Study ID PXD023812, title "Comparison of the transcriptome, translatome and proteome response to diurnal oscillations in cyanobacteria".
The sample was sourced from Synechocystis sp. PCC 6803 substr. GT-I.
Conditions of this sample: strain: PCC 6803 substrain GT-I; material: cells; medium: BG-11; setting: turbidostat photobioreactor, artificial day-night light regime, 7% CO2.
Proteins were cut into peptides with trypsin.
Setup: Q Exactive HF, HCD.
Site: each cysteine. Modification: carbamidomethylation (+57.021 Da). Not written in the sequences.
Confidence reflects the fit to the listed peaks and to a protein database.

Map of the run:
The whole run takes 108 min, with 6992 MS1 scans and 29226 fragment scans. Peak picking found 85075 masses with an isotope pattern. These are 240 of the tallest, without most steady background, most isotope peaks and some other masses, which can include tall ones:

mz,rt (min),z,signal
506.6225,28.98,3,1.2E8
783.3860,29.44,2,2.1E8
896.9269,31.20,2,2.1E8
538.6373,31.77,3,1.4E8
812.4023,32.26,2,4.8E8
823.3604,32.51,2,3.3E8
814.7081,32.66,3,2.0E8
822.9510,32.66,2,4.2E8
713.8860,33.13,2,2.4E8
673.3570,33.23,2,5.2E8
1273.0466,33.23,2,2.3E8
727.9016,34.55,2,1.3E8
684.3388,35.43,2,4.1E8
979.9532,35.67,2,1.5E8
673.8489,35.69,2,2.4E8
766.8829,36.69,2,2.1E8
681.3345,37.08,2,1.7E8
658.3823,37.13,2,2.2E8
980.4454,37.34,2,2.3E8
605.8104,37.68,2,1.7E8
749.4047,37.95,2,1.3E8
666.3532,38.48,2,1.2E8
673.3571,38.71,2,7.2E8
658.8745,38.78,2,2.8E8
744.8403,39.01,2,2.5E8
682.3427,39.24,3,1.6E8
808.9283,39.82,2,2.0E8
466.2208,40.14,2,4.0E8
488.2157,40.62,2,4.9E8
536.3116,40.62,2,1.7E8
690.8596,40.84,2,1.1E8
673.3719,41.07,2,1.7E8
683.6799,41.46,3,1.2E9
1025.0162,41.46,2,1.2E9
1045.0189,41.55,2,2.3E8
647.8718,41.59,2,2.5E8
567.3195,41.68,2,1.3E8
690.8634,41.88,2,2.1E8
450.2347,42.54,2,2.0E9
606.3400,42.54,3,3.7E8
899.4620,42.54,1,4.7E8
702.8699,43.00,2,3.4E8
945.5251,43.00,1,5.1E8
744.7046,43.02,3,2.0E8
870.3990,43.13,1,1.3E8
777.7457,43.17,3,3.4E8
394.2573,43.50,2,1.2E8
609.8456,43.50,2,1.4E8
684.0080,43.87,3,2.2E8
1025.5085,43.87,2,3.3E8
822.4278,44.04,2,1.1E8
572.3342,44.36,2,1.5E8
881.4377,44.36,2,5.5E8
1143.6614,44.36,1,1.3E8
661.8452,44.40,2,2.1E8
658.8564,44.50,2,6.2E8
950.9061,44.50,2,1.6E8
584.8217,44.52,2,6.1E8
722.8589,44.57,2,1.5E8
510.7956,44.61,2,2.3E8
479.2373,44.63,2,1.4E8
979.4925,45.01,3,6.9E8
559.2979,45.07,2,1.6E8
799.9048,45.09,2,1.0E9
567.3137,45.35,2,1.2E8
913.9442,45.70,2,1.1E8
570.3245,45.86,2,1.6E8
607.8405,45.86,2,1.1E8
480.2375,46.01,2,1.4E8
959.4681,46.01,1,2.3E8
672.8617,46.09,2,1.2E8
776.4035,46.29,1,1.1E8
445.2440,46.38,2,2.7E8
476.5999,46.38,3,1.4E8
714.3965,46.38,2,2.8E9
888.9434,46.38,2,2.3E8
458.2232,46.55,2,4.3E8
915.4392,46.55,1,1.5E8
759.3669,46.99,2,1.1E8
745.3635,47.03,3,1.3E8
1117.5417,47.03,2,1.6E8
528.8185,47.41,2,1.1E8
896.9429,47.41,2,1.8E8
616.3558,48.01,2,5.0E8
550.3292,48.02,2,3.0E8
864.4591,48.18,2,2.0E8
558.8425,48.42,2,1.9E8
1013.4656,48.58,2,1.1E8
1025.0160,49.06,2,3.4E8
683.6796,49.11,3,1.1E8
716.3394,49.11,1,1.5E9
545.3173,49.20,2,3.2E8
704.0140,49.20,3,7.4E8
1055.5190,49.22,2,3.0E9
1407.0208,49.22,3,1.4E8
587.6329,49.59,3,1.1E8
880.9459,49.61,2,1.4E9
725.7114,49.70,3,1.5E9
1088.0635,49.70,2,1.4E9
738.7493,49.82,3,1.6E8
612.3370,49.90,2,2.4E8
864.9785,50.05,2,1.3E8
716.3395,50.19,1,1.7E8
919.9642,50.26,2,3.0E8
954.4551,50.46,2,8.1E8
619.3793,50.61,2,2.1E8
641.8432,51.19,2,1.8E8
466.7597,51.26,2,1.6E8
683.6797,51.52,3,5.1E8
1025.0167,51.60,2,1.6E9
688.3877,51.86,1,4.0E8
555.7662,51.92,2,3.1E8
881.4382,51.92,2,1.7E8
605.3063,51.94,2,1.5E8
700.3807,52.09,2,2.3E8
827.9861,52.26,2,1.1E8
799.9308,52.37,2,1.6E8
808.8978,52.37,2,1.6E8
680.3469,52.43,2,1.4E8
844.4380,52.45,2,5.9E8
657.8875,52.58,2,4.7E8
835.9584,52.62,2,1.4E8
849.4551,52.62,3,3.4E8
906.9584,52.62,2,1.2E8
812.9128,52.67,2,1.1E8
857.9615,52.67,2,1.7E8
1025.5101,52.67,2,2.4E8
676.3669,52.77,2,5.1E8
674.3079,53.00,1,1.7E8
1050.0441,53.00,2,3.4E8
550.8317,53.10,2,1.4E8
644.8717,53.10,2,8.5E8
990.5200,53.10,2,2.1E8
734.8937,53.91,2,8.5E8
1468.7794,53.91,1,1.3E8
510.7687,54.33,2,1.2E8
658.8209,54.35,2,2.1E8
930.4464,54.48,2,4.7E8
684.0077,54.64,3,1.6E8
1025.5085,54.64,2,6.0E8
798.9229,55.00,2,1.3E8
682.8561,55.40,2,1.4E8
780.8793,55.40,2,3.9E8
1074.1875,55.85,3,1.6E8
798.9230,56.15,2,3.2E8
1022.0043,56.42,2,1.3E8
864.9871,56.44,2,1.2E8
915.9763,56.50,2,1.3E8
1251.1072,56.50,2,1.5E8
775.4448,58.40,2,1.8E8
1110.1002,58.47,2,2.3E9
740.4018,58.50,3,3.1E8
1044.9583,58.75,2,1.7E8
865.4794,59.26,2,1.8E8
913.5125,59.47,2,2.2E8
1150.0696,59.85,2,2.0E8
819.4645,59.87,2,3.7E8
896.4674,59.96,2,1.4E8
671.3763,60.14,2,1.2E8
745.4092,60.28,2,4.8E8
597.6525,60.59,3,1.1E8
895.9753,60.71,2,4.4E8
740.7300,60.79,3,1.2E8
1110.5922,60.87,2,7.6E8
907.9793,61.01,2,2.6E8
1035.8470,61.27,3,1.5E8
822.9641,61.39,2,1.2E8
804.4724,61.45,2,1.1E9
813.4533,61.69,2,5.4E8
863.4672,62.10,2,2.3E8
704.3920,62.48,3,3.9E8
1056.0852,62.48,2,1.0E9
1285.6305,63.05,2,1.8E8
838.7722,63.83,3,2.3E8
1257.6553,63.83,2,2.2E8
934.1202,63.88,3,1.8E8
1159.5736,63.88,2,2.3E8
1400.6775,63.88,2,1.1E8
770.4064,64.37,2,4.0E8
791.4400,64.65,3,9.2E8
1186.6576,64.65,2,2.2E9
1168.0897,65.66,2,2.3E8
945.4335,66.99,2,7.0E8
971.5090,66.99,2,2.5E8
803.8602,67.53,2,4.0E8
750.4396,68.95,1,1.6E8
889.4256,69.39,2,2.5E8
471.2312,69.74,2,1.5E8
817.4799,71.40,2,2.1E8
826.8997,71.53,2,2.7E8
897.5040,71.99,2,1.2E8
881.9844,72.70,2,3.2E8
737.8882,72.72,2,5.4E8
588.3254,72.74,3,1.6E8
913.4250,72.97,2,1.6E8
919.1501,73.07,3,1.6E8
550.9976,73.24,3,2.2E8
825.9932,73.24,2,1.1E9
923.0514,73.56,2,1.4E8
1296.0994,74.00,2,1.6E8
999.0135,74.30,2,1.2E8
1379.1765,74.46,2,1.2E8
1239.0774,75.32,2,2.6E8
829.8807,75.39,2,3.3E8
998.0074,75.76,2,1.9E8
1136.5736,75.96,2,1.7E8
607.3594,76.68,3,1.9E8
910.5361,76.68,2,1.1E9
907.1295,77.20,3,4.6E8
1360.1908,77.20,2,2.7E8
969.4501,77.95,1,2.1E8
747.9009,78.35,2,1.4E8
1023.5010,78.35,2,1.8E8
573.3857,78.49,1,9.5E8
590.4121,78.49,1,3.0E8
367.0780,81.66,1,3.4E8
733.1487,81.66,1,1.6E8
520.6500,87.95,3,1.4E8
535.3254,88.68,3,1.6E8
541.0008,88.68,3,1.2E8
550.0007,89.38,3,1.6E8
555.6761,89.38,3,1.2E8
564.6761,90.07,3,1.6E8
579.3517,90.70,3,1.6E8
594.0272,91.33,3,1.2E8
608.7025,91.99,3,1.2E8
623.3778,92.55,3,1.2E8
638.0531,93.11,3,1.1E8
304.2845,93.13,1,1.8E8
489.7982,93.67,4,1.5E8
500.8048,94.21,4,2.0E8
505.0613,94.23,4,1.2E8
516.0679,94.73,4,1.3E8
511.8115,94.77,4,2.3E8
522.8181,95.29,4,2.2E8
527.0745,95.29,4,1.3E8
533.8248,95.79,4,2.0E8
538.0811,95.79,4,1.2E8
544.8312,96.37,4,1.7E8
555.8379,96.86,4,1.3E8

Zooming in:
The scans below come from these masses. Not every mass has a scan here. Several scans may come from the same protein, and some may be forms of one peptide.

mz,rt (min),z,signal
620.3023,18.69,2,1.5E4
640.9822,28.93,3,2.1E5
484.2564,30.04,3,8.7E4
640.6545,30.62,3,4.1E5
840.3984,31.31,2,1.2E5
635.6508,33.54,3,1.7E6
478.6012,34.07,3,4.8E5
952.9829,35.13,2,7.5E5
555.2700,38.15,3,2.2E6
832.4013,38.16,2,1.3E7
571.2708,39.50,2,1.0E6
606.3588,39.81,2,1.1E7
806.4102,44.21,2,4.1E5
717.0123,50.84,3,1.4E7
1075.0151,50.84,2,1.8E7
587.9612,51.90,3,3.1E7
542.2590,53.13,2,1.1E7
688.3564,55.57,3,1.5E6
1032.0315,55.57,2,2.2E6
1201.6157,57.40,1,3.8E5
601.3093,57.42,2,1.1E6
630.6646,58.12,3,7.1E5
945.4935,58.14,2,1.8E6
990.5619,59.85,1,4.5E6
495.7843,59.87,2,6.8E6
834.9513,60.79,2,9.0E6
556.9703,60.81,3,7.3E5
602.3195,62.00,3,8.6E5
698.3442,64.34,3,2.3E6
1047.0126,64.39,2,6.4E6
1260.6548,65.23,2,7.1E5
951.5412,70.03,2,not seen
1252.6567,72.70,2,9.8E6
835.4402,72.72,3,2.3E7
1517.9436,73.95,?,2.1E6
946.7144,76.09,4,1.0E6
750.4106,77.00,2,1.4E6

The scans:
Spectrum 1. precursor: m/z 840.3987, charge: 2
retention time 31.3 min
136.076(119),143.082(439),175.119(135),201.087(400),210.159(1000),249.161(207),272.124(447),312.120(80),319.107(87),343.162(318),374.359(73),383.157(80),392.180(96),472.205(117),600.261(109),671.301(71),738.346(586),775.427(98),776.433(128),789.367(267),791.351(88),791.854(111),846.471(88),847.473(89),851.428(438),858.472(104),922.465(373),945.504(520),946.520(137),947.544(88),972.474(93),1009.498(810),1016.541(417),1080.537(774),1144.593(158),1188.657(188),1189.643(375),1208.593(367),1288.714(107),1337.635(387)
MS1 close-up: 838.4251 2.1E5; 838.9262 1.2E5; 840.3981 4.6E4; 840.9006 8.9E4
Best hit: AAEAEQASALSEM[Oxidation]TVR [0.99]
Protein: Probable adenylyltransferase/sulfurtransferase MoeZ (moeB, P74344)
Explained peaks: 143.082: b2 | 175.119: y1 | 201.087: internal AE | 272.124: b3 | 343.162: b4 | 472.205: b5 | 600.261: b6 | 671.301: b7 | 738.346: y6 | 851.428: y7 | 858.472: y8-CH4SO | 922.465: y8 | 945.504: y9-CH4SO | 1009.498: y9 | 1016.541: y10-CH4SO | 1080.537: y10 | 1144.593: y11-CH4SO | 1208.593: y11 | 1337.635: y12

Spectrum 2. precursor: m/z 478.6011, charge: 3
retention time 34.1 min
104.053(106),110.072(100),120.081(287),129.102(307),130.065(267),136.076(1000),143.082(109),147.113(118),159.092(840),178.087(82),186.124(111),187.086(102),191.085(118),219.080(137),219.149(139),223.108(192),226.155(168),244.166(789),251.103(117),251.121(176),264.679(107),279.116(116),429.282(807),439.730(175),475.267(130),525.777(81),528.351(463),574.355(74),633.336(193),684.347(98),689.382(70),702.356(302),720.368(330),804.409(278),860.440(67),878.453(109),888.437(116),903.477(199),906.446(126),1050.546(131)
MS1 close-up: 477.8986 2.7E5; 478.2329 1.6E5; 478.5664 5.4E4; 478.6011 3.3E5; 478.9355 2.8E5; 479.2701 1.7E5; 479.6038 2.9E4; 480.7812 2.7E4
Best hit: [Gln->pyro-Glu]-QIIHGTSWVGKPK [0.99]
Protein: Probable adenylyltransferase/sulfurtransferase MoeZ (moeB, P74344)
Explained peaks: 110.072: imm. H | 129.102: y1-H2O | 147.113: y1 | 159.092: imm. W | 186.124: internal GK | 226.155: y2-H2O | 244.166: y2 | 264.679: y5++ | 429.282: y4 | 475.267: b4 | 528.351: y5 | 633.336: b6 | 702.356: b7-H2O | 720.368: b7 | 878.453: a8 | 888.437: b8-H2O | 906.446: b8

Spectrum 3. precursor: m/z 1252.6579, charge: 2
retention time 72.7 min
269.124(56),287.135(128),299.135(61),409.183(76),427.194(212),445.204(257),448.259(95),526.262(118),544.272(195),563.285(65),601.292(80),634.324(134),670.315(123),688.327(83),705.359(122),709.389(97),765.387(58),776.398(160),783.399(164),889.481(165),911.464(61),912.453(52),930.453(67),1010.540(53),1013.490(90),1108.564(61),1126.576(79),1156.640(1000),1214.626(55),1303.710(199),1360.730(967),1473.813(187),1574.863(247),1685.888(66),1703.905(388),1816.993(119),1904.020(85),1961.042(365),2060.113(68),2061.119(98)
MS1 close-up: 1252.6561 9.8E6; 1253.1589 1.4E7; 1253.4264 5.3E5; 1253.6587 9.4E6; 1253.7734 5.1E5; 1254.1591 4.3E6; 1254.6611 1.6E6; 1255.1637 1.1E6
Best hit: SAQSAVGSIETIGFPGILAAADAMVK [0.99]
Protein: Carboxysome shell protein CcmK4 (ccmK4, P73407)
Explained peaks: 269.124: b3-H2O | 287.135: b3 | 427.194: b5-H2O | 445.204: b5 | 448.259: y4 | 526.262: b6-H2O | 544.272: b6 | 563.285: y5 | 601.292: b7 | 634.324: y6 | 670.315: b8-H2O | 688.327: b8 | 705.359: y7 | 776.398: y8 | 783.399: b9-H2O | 889.481: y9 | 930.453: b10 | 1013.490: b11-H2O | 1126.576: b12-H2O | 1156.640: y12 | 1303.710: y13 | 1360.730: y14 | 1473.813: y15 | 1574.863: y16 | 1685.888: y17-H2O | 1703.905: y17 | 1816.993: y18 | 1904.020: y19 | 1961.042: y20 | 2060.113: y21 | 2061.119: y21 isotope

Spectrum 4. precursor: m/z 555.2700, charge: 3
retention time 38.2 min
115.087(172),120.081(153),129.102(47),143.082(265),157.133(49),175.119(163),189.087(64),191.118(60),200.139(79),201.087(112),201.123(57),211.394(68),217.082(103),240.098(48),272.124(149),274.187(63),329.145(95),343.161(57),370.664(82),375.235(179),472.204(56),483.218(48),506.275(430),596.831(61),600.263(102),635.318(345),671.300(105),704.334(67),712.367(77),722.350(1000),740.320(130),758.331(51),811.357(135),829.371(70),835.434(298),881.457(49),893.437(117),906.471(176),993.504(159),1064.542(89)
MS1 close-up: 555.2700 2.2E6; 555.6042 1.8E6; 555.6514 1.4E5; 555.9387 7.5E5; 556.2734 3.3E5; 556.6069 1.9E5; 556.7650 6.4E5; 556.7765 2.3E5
Against scan 1, the neutral mass is about 15.99 Da lighter. Recurring here: that scan's b2, b3, b4, b5, b6, b7 and y1. Shifted by that mass: that scan's y6 to 722.350, y7 to 835.434, y8 to 906.471, y9 to 993.504, y10 to 1064.542.
Best hit: AAEAEQASALSEMTVR [0.99]
Protein: Probable adenylyltransferase/sulfurtransferase MoeZ (moeB, P74344)
Explained peaks: 115.087: a2 | 143.082: b2 | 175.119: y1 | 189.087: internal SE-CO | 201.087: internal AE | 201.123: internal LS | 217.082: internal SE | 272.124: b3 | 274.187: y2 | 329.145: internal AEQ | 343.161: b4 | 375.235: y3 | 472.204: b5 | 506.275: y4 | 600.263: b6 | 635.318: y5 | 671.300: b7 | 704.334: y6-H2O | 722.350: y6 | 740.320: b8-H2O | 758.331: b8 | 811.357: b9-H2O | 829.371: b9 | 835.434: y7 | 906.471: y8 | 993.504: y9 | 1064.542: y10

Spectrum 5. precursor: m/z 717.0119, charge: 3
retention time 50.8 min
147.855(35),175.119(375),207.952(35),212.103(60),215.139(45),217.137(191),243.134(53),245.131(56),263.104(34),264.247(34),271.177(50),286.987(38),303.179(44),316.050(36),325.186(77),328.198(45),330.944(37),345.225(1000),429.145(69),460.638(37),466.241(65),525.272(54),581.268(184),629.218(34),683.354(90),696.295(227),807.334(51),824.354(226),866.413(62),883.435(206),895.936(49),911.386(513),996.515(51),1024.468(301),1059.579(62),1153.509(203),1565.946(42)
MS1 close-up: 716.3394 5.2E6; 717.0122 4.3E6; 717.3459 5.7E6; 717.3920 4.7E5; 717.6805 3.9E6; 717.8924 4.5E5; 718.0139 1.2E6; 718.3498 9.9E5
Best hit: MLNPNLAEIELSQDDYQR [0.99]
Protein: Probable adenylyltransferase/sulfurtransferase MoeZ (moeB, P74344)
Explained peaks: 175.119: y1 | 212.103: internal NP | 215.139: internal EI-CO | 217.137: a2 | 243.134: internal EI | 245.131: b2 | 303.179: y2 | 325.186: internal LNP | 466.241: y3 | 581.268: y4 | 683.354: b6 | 696.295: y5 | 807.334: y6-NH3 | 824.354: y6 | 866.413: b8-NH3 | 883.435: b8 | 895.936: y15++ | 911.386: y7 | 996.515: b9 | 1024.468: y8 | 1153.509: y9

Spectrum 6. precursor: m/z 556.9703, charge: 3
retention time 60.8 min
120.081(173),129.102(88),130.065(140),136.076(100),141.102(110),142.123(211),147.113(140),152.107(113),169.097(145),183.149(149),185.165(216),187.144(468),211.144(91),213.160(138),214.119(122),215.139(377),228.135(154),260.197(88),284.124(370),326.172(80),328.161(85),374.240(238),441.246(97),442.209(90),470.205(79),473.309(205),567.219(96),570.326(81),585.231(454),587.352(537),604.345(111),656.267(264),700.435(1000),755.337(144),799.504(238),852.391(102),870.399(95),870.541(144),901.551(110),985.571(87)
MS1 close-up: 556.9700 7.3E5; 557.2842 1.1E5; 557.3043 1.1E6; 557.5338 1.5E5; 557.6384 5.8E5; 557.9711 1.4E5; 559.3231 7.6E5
Best hit: LTPADWDAVLNVNLK [0.99]
Protein: Acetoacetyl-CoA reductase (phaB, P73826)
Explained peaks: 129.102: y1-H2O | 141.102: internal PA-CO | 147.113: y1 | 169.097: internal PA | 185.165: internal VL-CO | 187.144: a2 | 213.160: internal VL | 214.119: internal NV | 215.139: b2 | 228.135: internal LN | 260.197: y2 | 284.124: internal PAD | 328.161: internal NVN | 374.240: y3 | 441.246: internal LNVN | 470.205: internal PADW | 473.309: y4 | 570.326: y5-NH3 | 585.231: internal PADWD | 587.352: y5 | 656.267: internal PADWDA | 700.435: y6 | 799.504: y7 | 852.391: b8-H2O | 870.399: b8 | 870.541: y8 | 985.571: y9

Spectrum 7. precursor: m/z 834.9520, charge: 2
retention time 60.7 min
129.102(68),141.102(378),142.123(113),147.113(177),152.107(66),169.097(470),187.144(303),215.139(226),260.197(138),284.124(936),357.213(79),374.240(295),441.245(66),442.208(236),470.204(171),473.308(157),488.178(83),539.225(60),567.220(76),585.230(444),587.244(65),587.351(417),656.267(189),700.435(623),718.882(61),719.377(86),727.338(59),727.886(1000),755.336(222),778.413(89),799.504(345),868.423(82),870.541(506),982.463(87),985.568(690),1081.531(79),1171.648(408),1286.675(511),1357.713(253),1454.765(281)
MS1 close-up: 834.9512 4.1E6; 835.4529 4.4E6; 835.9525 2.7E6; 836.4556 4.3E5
Same neutral mass as scan 6, in a different charge state and at about the same time. Shared peaks include that scan's y2, y3, y4, y5, y6, y7, y8 and y9.
Best hit: LTPADWDAVLNVNLK [0.99]
Protein: Acetoacetyl-CoA reductase (phaB, P73826)
Explained peaks: 129.102: y1-H2O | 141.102: internal PA-CO | 147.113: y1 | 169.097: internal PA | 187.144: a2 | 215.139: b2 | 260.197: y2 | 284.124: internal PAD | 357.213: y3-NH3 | 374.240: y3 | 441.245: internal LNVN | 470.204: internal PADW | 473.308: y4 | 488.178: internal ADWD | 585.230: internal PADWD | 587.351: y5 | 656.267: internal PADWDA | 700.435: y6 | 718.882: y13-H2O++ | 719.377: y13-NH3++ | 727.886: y13++ | 778.413: y14++ | 799.504: y7 | 870.541: y8 | 985.568: y9 | 1171.648: y10 | 1286.675: y11 | 1357.713: y12 | 1454.765: y13

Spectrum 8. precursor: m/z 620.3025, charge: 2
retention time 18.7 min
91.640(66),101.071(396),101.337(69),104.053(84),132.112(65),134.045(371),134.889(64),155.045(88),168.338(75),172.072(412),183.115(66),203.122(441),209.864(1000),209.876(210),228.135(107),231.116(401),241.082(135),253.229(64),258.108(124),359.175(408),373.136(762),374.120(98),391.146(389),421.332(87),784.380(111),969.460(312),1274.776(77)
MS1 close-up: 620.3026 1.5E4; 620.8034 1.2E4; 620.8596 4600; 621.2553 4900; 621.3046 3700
Best hit: GNVGQTNYSATK [0.80]; else another sequence or form [0.20]
Protein: Acetoacetyl-CoA reductase (phaB, P73826), if the peptide is right
Explained peaks: 101.071: imm. Q | 155.045: b2-NH3 | 172.072: b2 | 784.380: y7 | 969.460: y9

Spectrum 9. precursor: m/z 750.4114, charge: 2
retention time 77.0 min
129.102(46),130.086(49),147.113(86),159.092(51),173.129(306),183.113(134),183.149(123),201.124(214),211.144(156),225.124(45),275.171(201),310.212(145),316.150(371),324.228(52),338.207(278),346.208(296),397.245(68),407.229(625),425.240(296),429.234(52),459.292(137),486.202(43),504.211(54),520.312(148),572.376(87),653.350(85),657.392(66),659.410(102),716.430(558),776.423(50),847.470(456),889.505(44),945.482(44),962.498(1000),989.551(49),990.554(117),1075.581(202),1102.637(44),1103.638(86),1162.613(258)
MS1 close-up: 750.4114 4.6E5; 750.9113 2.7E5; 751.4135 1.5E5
Best hit: [Gln->pyro-Glu]-QLISLDMGSLIAGAK [0.99]
Protein: Chaperone protein ClpB 1 (clpB1, P74459)
Explained peaks: 129.102: y1-H2O | 130.086: y1-NH3 | 147.113: y1 | 201.124: y2-NH3 | 225.124: b2 | 275.171: y3 | 310.212: a3 | 316.150: internal SLD | 338.207: b3 | 346.208: y4 | 397.245: a4 | 407.229: b4-H2O | 425.240: b4 | 429.234: internal ISLD | 459.292: y5 | 520.312: b5-H2O | 572.376: y6 | 653.350: b6 | 659.410: y7 | 716.430: y8 | 847.470: y9 | 962.498: y10 | 1075.581: y11 | 1162.613: y12

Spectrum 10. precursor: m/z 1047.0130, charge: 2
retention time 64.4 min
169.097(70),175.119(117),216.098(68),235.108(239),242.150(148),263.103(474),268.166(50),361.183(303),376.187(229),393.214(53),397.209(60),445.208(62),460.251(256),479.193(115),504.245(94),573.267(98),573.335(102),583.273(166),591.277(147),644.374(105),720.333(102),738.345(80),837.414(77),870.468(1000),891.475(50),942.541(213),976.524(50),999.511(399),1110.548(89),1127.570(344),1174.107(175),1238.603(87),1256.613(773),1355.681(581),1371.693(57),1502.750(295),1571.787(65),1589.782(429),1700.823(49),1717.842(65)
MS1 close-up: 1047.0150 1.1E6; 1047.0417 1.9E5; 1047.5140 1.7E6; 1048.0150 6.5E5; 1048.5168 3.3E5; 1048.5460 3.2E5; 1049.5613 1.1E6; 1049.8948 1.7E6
Best hit: DFLQSFVEQEPEAIVGER [0.99]
Protein: Phycocyanin alpha phycocyanobilin lyase CpcF (cpcF, P72652)
Explained peaks: 175.119: y1 | 216.098: internal QS | 235.108: a2 | 242.150: internal LQ | 263.103: b2 | 361.183: y3 | 376.187: b3 | 460.251: y4 | 504.245: b4 | 573.267: b5-H2O | 573.335: y5 | 591.277: b5 | 644.374: y6 | 720.333: b6-H2O | 738.345: b6 | 837.414: b7 | 870.468: y8 | 999.511: y9 | 1110.548: y10-NH3 | 1127.570: y10 | 1238.603: y11-H2O | 1256.613: y11 | 1355.681: y12 | 1502.750: y13 | 1589.782: y14 | 1700.823: y15-NH3 | 1717.842: y15

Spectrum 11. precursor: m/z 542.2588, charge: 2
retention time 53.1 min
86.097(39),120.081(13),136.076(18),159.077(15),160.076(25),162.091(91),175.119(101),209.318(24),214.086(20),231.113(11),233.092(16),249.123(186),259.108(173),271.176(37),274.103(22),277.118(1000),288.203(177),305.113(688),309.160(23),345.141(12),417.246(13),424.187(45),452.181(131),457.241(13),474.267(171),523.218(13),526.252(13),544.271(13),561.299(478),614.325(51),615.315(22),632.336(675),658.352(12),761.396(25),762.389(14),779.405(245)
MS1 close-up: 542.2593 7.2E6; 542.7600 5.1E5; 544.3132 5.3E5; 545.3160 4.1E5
Best hit: [Delta:H(2)C(2)]-YAYEGADIR [0.40]; else another sequence or form [0.60]
Protein: Slr5078 protein (slr5078, Q6ZEQ2), if the peptide is right
Explained peaks: 86.097: imm. L/I | 136.076: imm. Y | 162.091: a1 | 175.119: y1 | 271.176: y2-NH3 | 288.203: y2 | 424.187: b3 | 457.241: y4-NH3 | 474.267: y4

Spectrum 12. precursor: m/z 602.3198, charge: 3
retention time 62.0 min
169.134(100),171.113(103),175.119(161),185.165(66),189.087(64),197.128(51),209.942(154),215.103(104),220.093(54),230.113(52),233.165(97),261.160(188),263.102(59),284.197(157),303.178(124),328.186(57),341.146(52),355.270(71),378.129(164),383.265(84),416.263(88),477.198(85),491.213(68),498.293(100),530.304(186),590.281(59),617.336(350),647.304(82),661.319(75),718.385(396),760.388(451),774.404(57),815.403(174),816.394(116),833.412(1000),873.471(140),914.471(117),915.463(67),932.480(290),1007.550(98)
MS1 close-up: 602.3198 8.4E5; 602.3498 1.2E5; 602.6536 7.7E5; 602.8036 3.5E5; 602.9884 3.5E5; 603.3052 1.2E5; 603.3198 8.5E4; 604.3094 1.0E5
Best hit: IGLVDFDIVDTSNLQR [0.99]
Protein: Probable adenylyltransferase/sulfurtransferase MoeZ (moeB, P74344)
Explained peaks: 171.113: b2 | 175.119: y1 | 189.087: internal TS | 215.103: internal VD | 263.102: internal DF | 284.197: b3 | 303.178: y2 | 328.186: internal LVD | 355.270: a4 | 378.129: internal DFD | 383.265: b4 | 416.263: y3 | 477.198: internal VDFD | 491.213: internal DFDI | 498.293: b5 | 530.304: y4 | 617.336: y5 | 718.385: y6 | 760.388: b7 | 815.403: y7-H2O | 833.412: y7 | 873.471: b8 | 914.471: y8-H2O | 932.480: y8

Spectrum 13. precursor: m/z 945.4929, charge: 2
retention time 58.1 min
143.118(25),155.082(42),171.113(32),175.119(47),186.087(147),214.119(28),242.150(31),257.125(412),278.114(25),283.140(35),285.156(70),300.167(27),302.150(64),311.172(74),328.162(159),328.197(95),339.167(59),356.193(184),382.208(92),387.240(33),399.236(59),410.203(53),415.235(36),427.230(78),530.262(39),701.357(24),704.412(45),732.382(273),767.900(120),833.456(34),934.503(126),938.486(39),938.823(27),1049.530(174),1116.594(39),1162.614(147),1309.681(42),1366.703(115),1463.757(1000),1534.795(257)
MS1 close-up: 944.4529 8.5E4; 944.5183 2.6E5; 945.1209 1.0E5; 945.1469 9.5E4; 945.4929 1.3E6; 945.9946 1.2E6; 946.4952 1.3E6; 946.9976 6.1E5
Best hit: ANAVAPGFIDTEMTLAIR [0.99]
Protein: Acetoacetyl-CoA reductase (phaB, P73826)
Explained peaks: 143.118: internal AV-CO | 155.082: internal PG | 171.113: internal AV | 175.119: y1 | 186.087: b2 | 242.150: internal AVA | 257.125: b3 | 285.156: internal NAV | 302.150: internal PGF | 328.197: a4 | 339.167: b4-NH3 | 356.193: b4 | 399.236: a5 | 410.203: b5-NH3 | 415.235: internal PGFI | 427.230: b5 | 530.262: internal PGFID | 704.412: y6 | 732.382: y13++ | 767.900: y14++ | 833.456: y7 | 934.503: y8 | 1049.530: y9 | 1162.614: y10 | 1309.681: y11 | 1366.703: y12 | 1463.757: y13 | 1534.795: y14

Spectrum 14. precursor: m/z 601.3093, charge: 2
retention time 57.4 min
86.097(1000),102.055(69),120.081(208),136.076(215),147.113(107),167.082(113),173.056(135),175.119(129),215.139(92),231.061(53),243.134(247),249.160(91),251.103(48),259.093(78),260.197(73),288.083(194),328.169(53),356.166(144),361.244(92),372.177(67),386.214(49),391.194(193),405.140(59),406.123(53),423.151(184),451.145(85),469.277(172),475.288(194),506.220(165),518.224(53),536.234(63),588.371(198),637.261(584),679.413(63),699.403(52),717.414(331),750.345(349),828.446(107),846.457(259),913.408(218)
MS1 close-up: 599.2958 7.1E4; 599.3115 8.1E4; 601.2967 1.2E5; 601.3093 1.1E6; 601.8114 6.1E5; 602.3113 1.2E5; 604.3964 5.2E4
Best hit: [Gln->pyro-Glu]-QMLEEINTLK [0.99]
Protein: Chaperone protein ClpB 1 (clpB1, P74459)
Explained peaks: 86.097: imm. L/I | 102.055: imm. E | 147.113: y1 | 260.197: y2 | 328.169: a3 | 356.166: b3 | 361.244: y3 | 372.177: internal LEE | 475.288: y4 | 588.371: y5 | 699.403: y6-H2O | 717.414: y6 | 828.446: y7-H2O | 846.457: y7

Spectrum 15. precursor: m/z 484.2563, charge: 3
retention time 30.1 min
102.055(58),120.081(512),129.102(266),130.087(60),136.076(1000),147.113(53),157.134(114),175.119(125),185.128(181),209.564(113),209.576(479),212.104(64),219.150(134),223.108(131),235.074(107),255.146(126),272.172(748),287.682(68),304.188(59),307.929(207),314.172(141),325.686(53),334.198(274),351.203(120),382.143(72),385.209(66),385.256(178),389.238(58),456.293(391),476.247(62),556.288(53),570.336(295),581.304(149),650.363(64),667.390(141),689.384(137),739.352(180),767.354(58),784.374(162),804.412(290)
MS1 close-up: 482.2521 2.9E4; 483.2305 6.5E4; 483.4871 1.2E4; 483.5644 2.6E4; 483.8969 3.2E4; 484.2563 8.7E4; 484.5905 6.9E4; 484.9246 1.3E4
Best hit: FSLHANNPNAIPR [0.99]
Protein: Slr0865 protein (slr0865, P73759)
Explained peaks: 120.081: imm. F | 157.134: internal AI-CO | 175.119: y1 | 185.128: internal AI | 212.104: internal NP | 255.146: y2-NH3 | 272.172: y2 | 325.686: y6-NH3++ | 334.198: y6++ | 385.256: y3 | 456.293: y4 | 556.288: b5 | 570.336: y5 | 650.363: y6-NH3 | 667.390: y6 | 767.354: b7-NH3 | 784.374: b7

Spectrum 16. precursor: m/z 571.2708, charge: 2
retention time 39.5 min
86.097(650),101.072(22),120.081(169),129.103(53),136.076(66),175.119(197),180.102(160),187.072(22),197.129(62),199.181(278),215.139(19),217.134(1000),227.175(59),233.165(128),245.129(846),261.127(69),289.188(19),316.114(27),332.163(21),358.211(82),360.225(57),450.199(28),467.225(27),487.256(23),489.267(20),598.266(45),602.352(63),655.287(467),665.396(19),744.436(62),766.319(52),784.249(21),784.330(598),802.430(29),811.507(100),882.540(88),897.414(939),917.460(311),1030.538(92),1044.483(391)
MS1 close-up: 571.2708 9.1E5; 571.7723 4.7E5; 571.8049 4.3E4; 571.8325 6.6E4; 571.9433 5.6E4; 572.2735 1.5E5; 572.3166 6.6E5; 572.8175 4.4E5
Best hit: PFIEGMYER [0.99]
Protein: Acetoacetyl-CoA reductase (phaB, P73826)
Explained peaks: 86.097: imm. L/I | 120.081: imm. F | 136.076: imm. Y | 175.119: y1 | 187.072: internal EG | 217.134: a2 | 245.129: b2 | 358.211: b3 | 450.199: y3-NH3 | 467.225: y3 | 487.256: b4 | 598.266: y4 | 655.287: y5 | 766.319: y6-H2O | 784.330: y6 | 897.414: y7 | 1044.483: y8

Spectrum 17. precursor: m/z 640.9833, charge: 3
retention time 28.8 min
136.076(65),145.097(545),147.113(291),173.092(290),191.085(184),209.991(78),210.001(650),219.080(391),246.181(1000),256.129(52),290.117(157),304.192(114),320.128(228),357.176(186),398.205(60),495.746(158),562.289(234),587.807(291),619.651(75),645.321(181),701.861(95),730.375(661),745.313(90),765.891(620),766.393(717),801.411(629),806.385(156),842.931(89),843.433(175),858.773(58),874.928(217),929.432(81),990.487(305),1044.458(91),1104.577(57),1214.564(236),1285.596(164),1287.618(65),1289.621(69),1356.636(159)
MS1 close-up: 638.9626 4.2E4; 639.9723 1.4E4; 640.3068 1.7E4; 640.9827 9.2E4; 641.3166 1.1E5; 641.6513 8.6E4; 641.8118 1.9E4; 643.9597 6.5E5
Best hit: TAM[Oxidation]AAGIDAIN[Deamidated]RTEGADVK [0.85]; else another sequence or form [0.15]
Protein: Carboxysome shell protein CcmK4 (ccmK4, P73407)
Explained peaks: 145.097: a2 | 147.113: y1 | 173.092: b2 | 191.085: internal AM[Oxidation]-CO | 219.080: internal AM[Oxidation] | 246.181: y2 | 256.129: b3-CH4SO | 290.117: internal AM[Oxidation]A | 320.128: b3 | 357.176: internal AGID | 398.205: b5-CH4SO | 495.746: y9++ | 587.807: y11++ | 619.651: p-CH4SO+++ | 645.321: y12++ | 701.861: y13++ | 730.375: y14++ | 765.891: y15++ | 766.393: y15++ isotope | 801.411: y16++ | 842.931: y17-CH4SO++ | 843.433: y17-CH4SO++ isotope | 874.928: y17++ | 990.487: y9

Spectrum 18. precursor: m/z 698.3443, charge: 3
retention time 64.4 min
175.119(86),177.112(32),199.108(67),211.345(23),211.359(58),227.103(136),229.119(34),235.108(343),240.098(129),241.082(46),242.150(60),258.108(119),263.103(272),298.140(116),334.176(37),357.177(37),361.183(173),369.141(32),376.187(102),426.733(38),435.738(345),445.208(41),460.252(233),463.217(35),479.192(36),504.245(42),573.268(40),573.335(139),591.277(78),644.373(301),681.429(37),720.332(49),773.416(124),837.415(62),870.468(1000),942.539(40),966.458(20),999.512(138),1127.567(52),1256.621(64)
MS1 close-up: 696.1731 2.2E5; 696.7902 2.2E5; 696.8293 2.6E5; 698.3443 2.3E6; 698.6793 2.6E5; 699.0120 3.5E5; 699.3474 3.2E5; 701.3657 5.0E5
Same neutral mass as scan 10, in a different charge state and at about the same time. Shared peaks include scan 10's y3, y4, y5, y6, y8, y9, y10 and y11.
Best hit: DFLQSFVEQEPEAIVGER [0.99]
Protein: Phycocyanin alpha phycocyanobilin lyase CpcF (cpcF, P72652)
Explained peaks: 175.119: y1 | 199.108: internal EP-CO | 227.103: internal EP | 229.119: internal VE | 235.108: a2 | 240.098: internal EQ-H2O | 242.150: internal LQ | 258.108: internal EQ | 263.103: b2 | 298.140: internal PEA | 334.176: internal SFV | 357.177: internal VEQ | 361.183: y3 | 376.187: b3 | 426.733: y8-H2O++ | 435.738: y8++ | 460.252: y4 | 463.217: internal SFVE | 504.245: b4 | 573.268: b5-H2O | 573.335: y5 | 591.277: b5 | 644.373: y6 | 720.332: b6-H2O | 773.416: y7 | 837.415: b7 | 870.468: y8 | 966.458: b8 | 999.512: y9 | 1127.567: y10 | 1256.621: y11

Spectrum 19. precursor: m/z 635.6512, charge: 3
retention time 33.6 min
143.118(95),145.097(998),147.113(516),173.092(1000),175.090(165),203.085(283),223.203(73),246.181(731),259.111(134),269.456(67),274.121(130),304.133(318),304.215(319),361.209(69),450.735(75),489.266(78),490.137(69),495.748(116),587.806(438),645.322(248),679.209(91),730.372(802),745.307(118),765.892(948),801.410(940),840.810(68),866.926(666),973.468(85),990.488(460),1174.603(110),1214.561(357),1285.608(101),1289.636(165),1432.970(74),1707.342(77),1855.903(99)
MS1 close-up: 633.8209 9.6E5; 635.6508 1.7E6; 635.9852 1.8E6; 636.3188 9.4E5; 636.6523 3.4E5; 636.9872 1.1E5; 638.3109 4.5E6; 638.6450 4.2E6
Against scan 17, the neutral mass is about 16.00 Da lighter. The peaks in common include scan 17's y2, y9, y9++, y11++, y12++, y14++, y15++ and y16++. Moved by the same mass, divided by the ion's charge: scan 17's b3 to 304.133, y17++ to 866.926.
Best hit: TAMAAGIDAIN[Deamidated]RTEGADVK [0.90]
Protein: Carboxysome shell protein CcmK4 (ccmK4, P73407)
Explained peaks: 145.097: a2 | 147.113: y1 | 173.092: b2 | 175.090: internal AM-CO | 203.085: internal AM | 246.181: y2 | 274.121: internal AMA | 304.133: b3 | 361.209: y3 | 489.266: y5 | 495.748: y9++ | 587.806: y11++ | 645.322: y12++ | 730.372: y14++ | 765.892: y15++ | 801.410: y16++ | 866.926: y17++ | 973.468: y9-NH3 | 990.488: y9 | 1174.603: y11 | 1289.636: y12

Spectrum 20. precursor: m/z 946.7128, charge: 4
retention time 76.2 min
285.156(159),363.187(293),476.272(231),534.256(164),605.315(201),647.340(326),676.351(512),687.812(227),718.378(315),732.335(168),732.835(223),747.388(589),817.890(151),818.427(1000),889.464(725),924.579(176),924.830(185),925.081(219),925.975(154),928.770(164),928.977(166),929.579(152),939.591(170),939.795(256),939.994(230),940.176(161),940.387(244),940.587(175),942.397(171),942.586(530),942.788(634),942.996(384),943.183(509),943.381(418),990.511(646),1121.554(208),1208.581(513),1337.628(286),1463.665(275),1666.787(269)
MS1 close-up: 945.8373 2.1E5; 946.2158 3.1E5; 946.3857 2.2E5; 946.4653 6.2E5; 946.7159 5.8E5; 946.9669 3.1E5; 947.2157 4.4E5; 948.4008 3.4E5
Best hit: VAFTDLATDGGNTEALGVVANVTDLESMTAAAAEITDK as its M+2 isotope [0.65]; else VAFTDLATDGGNTEALGVVAN[Deamidated]VTDLESMTAAAAEITDK as its M+1 isotope [0.20]; else another sequence or form [0.15]
Deamidation and a 13C precursor both add about 1 Da.
Protein: Acetoacetyl-CoA reductase (phaB, P73826)
Explained peaks for the first candidate: 285.156: internal VAN | 363.187: y3 | 476.272: y4 | 534.256: b5 | 605.315: y5 | 647.340: b6 | 676.351: y6 | 718.378: b7 | 747.388: y7 | 818.427: y8 | 889.464: y9 | 990.511: y10 | 1121.554: y11 | 1208.581: y12 | 1337.628: y13 | 1463.665: b15 | 1666.787: y16

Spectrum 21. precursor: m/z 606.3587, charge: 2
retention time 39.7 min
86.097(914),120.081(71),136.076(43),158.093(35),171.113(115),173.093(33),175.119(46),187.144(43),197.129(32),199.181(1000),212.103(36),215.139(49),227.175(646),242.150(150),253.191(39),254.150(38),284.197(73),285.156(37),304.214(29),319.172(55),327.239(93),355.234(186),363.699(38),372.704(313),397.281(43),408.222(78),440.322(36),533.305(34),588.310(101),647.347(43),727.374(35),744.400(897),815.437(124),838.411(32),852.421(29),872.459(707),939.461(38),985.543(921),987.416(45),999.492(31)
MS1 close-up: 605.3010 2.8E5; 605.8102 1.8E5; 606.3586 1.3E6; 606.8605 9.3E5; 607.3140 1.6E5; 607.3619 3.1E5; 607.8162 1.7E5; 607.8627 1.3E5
Best hit: IILGAPNTLSGR [0.99]
Protein: Probable adenylyltransferase/sulfurtransferase MoeZ (moeB, P74344)
Explained peaks: 86.097: imm. L/I | 158.093: y1-NH3 | 171.113: internal LG | 175.119: y1 | 187.144: internal TL-CO | 197.129: internal TL-H2O | 199.181: a2 | 212.103: internal PN | 215.139: internal TL | 227.175: b2 | 242.150: internal LGA | 284.197: internal ILG | 319.172: y3 | 355.234: internal ILGA | 363.699: y7-H2O++ | 372.704: y7++ | 397.281: b4 | 408.222: y8++ | 533.305: y5 | 647.347: y6 | 727.374: y7-NH3 | 744.400: y7 | 815.437: y8 | 872.459: y9 | 985.543: y10

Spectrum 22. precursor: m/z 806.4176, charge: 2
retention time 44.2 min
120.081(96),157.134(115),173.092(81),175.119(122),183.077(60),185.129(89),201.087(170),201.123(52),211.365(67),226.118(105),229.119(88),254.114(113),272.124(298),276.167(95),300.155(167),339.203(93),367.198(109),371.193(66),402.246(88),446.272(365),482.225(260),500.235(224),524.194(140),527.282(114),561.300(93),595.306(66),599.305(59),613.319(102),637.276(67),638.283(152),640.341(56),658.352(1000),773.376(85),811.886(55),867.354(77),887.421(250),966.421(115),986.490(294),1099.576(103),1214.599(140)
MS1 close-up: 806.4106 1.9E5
Best hit: not identified

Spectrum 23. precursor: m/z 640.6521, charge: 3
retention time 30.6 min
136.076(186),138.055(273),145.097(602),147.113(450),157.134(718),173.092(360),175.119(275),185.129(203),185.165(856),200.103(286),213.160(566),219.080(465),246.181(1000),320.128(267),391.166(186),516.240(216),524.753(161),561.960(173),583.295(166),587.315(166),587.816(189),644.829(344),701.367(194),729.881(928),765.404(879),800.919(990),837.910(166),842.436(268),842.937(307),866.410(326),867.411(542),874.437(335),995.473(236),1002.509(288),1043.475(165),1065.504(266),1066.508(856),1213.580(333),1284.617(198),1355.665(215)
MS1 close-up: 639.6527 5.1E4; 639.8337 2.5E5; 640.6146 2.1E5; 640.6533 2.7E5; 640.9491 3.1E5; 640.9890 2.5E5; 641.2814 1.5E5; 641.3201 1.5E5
Against scan 17, the neutral mass is about 0.99 Da lighter. Shared peaks include scan 17's b2, b3, y1 and y2. Shifted by that mass, divided by the ion's charge: that scan's y11++ to 587.315, y12++ to 644.829, y13++ to 701.367, y14++ to 729.881, y15++ to 765.404.
Best hit: TAM[Oxidation]AAGIDAINRTEGADVK [0.99]
Protein: Carboxysome shell protein CcmK4 (ccmK4, P73407)
Explained peaks: 145.097: a2 | 147.113: y1 | 157.134: internal AI-CO | 173.092: b2 | 185.129: internal AI | 200.103: internal AAG | 219.080: internal AM[Oxidation] | 246.181: y2 | 320.128: b3 | 391.166: b4 | 583.295: y17+++ | 587.315: y11++ | 587.816: y11++ isotope | 644.829: y12++ | 701.367: y13++ | 729.881: y14++ | 765.404: y15++ | 800.919: y16++ | 842.436: y17-CH4SO++ | 842.937: y17-CH4SO++ isotope | 874.437: y17++

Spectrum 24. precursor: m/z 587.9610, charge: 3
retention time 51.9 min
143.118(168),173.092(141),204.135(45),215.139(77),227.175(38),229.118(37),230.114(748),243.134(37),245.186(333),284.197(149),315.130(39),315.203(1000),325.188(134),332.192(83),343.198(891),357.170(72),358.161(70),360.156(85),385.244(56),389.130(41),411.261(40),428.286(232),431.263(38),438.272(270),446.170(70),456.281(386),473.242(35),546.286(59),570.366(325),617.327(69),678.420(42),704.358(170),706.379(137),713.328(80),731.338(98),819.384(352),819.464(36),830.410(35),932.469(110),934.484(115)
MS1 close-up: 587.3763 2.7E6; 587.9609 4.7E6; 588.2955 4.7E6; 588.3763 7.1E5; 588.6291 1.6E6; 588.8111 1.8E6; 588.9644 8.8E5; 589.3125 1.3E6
Best hit: unidentified

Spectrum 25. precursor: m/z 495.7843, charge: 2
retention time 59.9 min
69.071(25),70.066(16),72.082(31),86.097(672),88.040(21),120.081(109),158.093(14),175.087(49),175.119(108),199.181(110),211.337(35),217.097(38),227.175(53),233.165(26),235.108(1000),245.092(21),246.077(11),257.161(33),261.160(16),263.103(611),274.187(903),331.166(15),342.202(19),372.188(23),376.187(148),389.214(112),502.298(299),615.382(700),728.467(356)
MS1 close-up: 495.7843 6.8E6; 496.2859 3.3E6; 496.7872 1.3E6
Best hit: DFILLDVR [0.99]
Protein: Probable adenylyltransferase/sulfurtransferase MoeZ (moeB, P74344)
Explained peaks: 72.082: imm. V | 86.097: imm. L/I | 88.040: a1 | 120.081: imm. F | 158.093: y1-NH3 | 175.119: y1 | 199.181: internal IL-CO | 227.175: internal IL | 233.165: internal FI-CO | 235.108: a2 | 245.092: b2-H2O | 257.161: y2-NH3 | 261.160: internal FI | 263.103: b2 | 274.187: y2 | 342.202: internal LLD | 372.188: y3-NH3 | 376.187: b3 | 389.214: y3 | 502.298: y4 | 615.382: y5 | 728.467: y6

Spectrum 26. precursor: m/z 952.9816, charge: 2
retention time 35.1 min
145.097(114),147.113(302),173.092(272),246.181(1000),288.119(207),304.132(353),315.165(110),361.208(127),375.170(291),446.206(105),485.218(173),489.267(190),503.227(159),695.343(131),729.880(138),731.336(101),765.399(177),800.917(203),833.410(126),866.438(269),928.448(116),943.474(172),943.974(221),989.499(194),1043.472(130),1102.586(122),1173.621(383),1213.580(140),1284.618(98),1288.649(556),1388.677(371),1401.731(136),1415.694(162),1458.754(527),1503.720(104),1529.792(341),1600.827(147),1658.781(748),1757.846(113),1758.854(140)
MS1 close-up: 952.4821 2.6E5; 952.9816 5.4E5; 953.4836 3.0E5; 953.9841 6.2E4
Best hit: TAMAAGIDAINRTEGADVK as its M+1 isotope [0.99]
Protein: Carboxysome shell protein CcmK4 (ccmK4, P73407)
Explained peaks: 145.097: a2 | 147.113: y1 | 173.092: b2 | 246.181: y2 | 288.119: internal TEG | 304.132: b3 | 361.208: y3 | 375.170: b4 | 446.206: b5 | 485.218: b6-H2O | 489.267: y5 | 503.227: b6 | 729.880: y14++ | 731.336: b8 | 765.399: y15++ | 800.917: y16++ | 866.438: y17++ | 943.474: p-H2O++ | 943.974: p-NH3++ | 989.499: y9 | 1102.586: y10 | 1173.621: y11 | 1288.649: y12 | 1401.731: y13 | 1415.694: b14 | 1458.754: y14 | 1529.792: y15 | 1600.827: y16 | 1658.781: b17 | 1757.846: b18 | 1758.854: b18 isotope

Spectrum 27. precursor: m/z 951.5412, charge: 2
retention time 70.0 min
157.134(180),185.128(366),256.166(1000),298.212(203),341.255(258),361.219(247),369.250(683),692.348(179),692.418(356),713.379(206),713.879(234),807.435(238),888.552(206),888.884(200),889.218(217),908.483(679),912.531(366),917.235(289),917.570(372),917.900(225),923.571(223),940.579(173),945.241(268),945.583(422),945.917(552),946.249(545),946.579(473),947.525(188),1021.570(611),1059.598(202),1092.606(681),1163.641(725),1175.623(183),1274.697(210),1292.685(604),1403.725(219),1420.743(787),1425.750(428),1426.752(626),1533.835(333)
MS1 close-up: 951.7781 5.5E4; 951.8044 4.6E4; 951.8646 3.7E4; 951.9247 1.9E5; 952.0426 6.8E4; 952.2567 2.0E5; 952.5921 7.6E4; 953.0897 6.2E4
Best hit: ALALLQEAALTDFALSVR [0.99]
Protein: Phycocyanin alpha phycocyanobilin lyase CpcF (cpcF, P72652)
Explained peaks: 157.134: a2 | 185.128: b2 | 256.166: b3 | 298.212: internal LAL | 341.255: a4 | 361.219: y3 | 369.250: b4 | 807.435: y7 | 908.483: y8 | 1021.570: y9 | 1092.606: y10 | 1163.641: y11 | 1292.685: y12 | 1403.725: y13-NH3 | 1420.743: y13 | 1533.835: y14

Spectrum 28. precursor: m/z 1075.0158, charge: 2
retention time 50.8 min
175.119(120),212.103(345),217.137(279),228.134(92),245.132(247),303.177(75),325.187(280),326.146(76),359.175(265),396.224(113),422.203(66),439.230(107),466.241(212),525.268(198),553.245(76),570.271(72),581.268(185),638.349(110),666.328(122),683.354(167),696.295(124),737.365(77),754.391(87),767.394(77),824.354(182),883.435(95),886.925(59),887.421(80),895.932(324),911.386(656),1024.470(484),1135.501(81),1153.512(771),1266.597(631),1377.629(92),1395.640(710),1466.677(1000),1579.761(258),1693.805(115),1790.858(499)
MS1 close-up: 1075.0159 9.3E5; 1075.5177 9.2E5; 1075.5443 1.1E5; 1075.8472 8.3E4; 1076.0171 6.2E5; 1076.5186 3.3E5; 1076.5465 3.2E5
Same neutral mass as scan 5, in a different charge state and at about the same time. Shared peaks include scan 5's y3, y4, y5, y6, y7, y8, y9 and y15++.
Best hit: MLNPNLAEIELSQDDYQR [0.99]
Protein: Probable adenylyltransferase/sulfurtransferase MoeZ (moeB, P74344)
Explained peaks: 175.119: y1 | 212.103: internal NP | 217.137: a2 | 228.134: internal LN | 245.132: b2 | 303.177: y2 | 325.187: internal LNP | 326.146: internal NPN | 359.175: b3 | 396.224: internal PNLA | 439.230: internal LNPN | 466.241: y3 | 525.268: internal PNLAE | 553.245: b5-NH3 | 570.271: b5 | 581.268: y4 | 638.349: internal PNLAEI | 666.328: b6-NH3 | 683.354: b6 | 696.295: y5 | 737.365: b7-NH3 | 754.391: b7 | 824.354: y6 | 883.435: b8 | 886.925: y15-H2O++ | 887.421: y15-NH3++ | 895.932: y15++ | 911.386: y7 | 1024.470: y8 | 1135.501: y9-H2O | 1153.512: y9 | 1266.597: y10 | 1377.629: y11-H2O | 1395.640: y11 | 1466.677: y12 | 1579.761: y13 | 1693.805: y14 | 1790.858: y15

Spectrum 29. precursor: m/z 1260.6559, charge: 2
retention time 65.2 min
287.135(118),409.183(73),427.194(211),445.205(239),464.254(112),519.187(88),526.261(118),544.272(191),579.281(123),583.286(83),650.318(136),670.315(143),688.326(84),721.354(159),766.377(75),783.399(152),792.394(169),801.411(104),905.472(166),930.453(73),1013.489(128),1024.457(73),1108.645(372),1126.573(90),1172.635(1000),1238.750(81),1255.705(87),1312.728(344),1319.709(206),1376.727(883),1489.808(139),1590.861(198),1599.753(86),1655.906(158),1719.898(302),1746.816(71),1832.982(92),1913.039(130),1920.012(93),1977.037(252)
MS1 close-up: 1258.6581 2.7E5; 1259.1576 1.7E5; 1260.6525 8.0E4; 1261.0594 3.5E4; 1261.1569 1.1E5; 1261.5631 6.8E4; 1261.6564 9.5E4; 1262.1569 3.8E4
Compared with scan 3, the neutral mass is about 16.00 Da heavier. The peaks in common include scan 3's b3, b5, b6, b8 and b10. Moved by the same mass: that scan's y4 to 464.254, y5 to 579.281, y6 to 650.318, y7 to 721.354, y8 to 792.394.
Best hit: SAQSAVGSIETIGFPGILAAADAM[Oxidation]VK [0.99]
Protein: Carboxysome shell protein CcmK4 (ccmK4, P73407)
Explained peaks: 287.135: b3 | 427.194: b5-H2O | 445.205: b5 | 464.254: y4 | 526.261: b6-H2O | 544.272: b6 | 579.281: y5 | 583.286: b7-H2O | 650.318: y6 | 670.315: b8-H2O | 688.326: b8 | 721.354: y7 | 783.399: b9-H2O | 792.394: y8 | 801.411: b9 | 905.472: y9 | 930.453: b10 | 1013.489: b11-H2O | 1126.573: b12-H2O | 1172.635: y12 | 1255.705: y13-CH4SO | 1312.728: y14-CH4SO | 1319.709: y13 | 1376.727: y14 | 1489.808: y15 | 1590.861: y16 | 1655.906: y17-CH4SO | 1719.898: y17 | 1832.982: y18 | 1913.039: y20-CH4SO | 1920.012: y19 | 1977.037: y20

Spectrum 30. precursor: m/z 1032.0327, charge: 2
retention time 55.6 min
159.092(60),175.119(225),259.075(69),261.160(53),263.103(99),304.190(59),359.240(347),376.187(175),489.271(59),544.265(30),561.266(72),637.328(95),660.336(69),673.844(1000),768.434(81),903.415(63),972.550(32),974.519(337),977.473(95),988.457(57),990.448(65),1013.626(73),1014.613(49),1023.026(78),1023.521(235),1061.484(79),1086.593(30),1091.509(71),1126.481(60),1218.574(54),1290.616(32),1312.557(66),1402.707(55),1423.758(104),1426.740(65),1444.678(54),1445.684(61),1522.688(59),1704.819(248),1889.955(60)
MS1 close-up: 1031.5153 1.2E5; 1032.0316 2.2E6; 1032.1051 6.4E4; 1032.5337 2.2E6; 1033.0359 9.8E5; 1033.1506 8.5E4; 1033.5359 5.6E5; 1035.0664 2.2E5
Against scan 25, the neutral mass is about 1072.50 Da heavier. Shared peaks include that scan's b2, b3 and y1.
Best hit: DFILLDVRNPNEYDIAR [0.99]
Protein: Probable adenylyltransferase/sulfurtransferase MoeZ (moeB, P74344)
Explained peaks: 175.119: y1 | 261.160: internal FI | 263.103: b2 | 359.240: y3 | 376.187: b3 | 489.271: b4 | 637.328: y5 | 673.844: y11++ | 972.550: b8 | 974.519: y16++ | 977.473: y8 | 1023.026: p-H2O++ | 1023.521: p-NH3++ | 1086.593: b9 | 1091.509: y9 | 1426.740: b12 | 1444.678: y12-NH3 | 1445.684: y12-NH3 isotope | 1704.819: b14

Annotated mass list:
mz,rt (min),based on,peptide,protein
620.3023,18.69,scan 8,GNVGQTNYSATK (uncertain),"phaB, if the peptide is right"
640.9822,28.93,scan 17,TAM[Oxidation]AAGIDAIN[Deamidated]RTEGADVK,ccmK4
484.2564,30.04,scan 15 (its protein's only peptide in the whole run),FSLHANNPNAIPR,Slr0865 protein (P73759) (rests on one peptide)
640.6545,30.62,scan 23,TAM[Oxidation]AAGIDAINRTEGADVK,ccmK4
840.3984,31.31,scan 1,AAEAEQASALSEM[Oxidation]TVR,moeB
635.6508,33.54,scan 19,TAMAAGIDAIN[Deamidated]RTEGADVK,ccmK4
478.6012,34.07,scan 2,[Gln->pyro-Glu]-QIIHGTSWVGKPK,moeB
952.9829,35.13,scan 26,TAMAAGIDAINRTEGADVK as its M+1 isotope,ccmK4
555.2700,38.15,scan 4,AAEAEQASALSEMTVR,moeB
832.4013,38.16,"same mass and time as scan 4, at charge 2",AAEAEQASALSEMTVR,moeB
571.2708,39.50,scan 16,PFIEGMYER,phaB
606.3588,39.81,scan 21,IILGAPNTLSGR,moeB
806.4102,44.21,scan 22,not assigned,-
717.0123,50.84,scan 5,MLNPNLAEIELSQDDYQR,moeB
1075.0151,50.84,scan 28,MLNPNLAEIELSQDDYQR,moeB
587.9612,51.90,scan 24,not assigned,-
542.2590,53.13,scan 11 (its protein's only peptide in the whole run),[Delta:H(2)C(2)]-YAYEGADIR (only a guess),"Slr5078 protein (Q6ZEQ2), if the peptide is right (rests on one peptide)"
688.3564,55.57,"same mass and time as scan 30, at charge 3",DFILLDVRNPNEYDIAR,moeB
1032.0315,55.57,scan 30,DFILLDVRNPNEYDIAR,moeB
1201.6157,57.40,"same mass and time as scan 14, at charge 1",[Gln->pyro-Glu]-QMLEEINTLK,clpB1
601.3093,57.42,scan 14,[Gln->pyro-Glu]-QMLEEINTLK,clpB1
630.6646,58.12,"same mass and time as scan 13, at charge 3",ANAVAPGFIDTEMTLAIR,phaB
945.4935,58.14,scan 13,ANAVAPGFIDTEMTLAIR,phaB
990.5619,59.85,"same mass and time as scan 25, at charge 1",DFILLDVR,moeB
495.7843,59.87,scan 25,DFILLDVR,moeB
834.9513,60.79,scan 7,LTPADWDAVLNVNLK,phaB
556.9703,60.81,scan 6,LTPADWDAVLNVNLK,phaB
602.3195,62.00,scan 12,IGLVDFDIVDTSNLQR,moeB
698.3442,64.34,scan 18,DFLQSFVEQEPEAIVGER,cpcF
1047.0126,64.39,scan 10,DFLQSFVEQEPEAIVGER,cpcF
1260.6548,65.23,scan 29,SAQSAVGSIETIGFPGILAAADAM[Oxidation]VK,ccmK4
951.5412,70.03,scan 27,ALALLQEAALTDFALSVR,cpcF
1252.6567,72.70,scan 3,SAQSAVGSIETIGFPGILAAADAMVK,ccmK4
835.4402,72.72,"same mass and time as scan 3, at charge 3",SAQSAVGSIETIGFPGILAAADAMVK,ccmK4
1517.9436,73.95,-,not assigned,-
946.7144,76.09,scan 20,VAFTDLATDGGNTEALGVVANVTDLESMTAAAAEITDK as its M+2 isotope (uncertain),phaB
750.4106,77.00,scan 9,[Gln->pyro-Glu]-QLISLDMGSLIAGAK,clpB1

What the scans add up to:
- Scans 1, 2, 4, 5, 12, 21, 25, 28 and 30: 7 peptides of Probable adenylyltransferase/sulfurtransferase MoeZ (moeB, P74344). These scans cover residues 1-18, 65-93, 219-230, 272-287 and 299-315 of its 392 residues.
- Scans 3, 17, 19, 23, 26 and 29: 2 peptides of Carboxysome shell protein CcmK4 (ccmK4, P73407). These scans cover residues 2-27 and 57-75 of its 112 residues.
- Scans 6, 7, 13, 16 and 20: 4 peptides of Acetoacetyl-CoA reductase (phaB, P73826). These scans cover residues 35-72, 94-108, 116-124 and 172-189 of its 240 residues. Scan 8 may belong here too.
- Scans 9 and 14: 2 peptides of Chaperone protein ClpB 1 (clpB1, P74459). These scans cover residues 238-252 and 478-487 of its 898 residues.
- Scans 10, 18 and 27: 2 peptides of Phycocyanin alpha phycocyanobilin lyase CpcF (cpcF, P72652). These scans cover residues 103-120 and 186-203 of its 214 residues.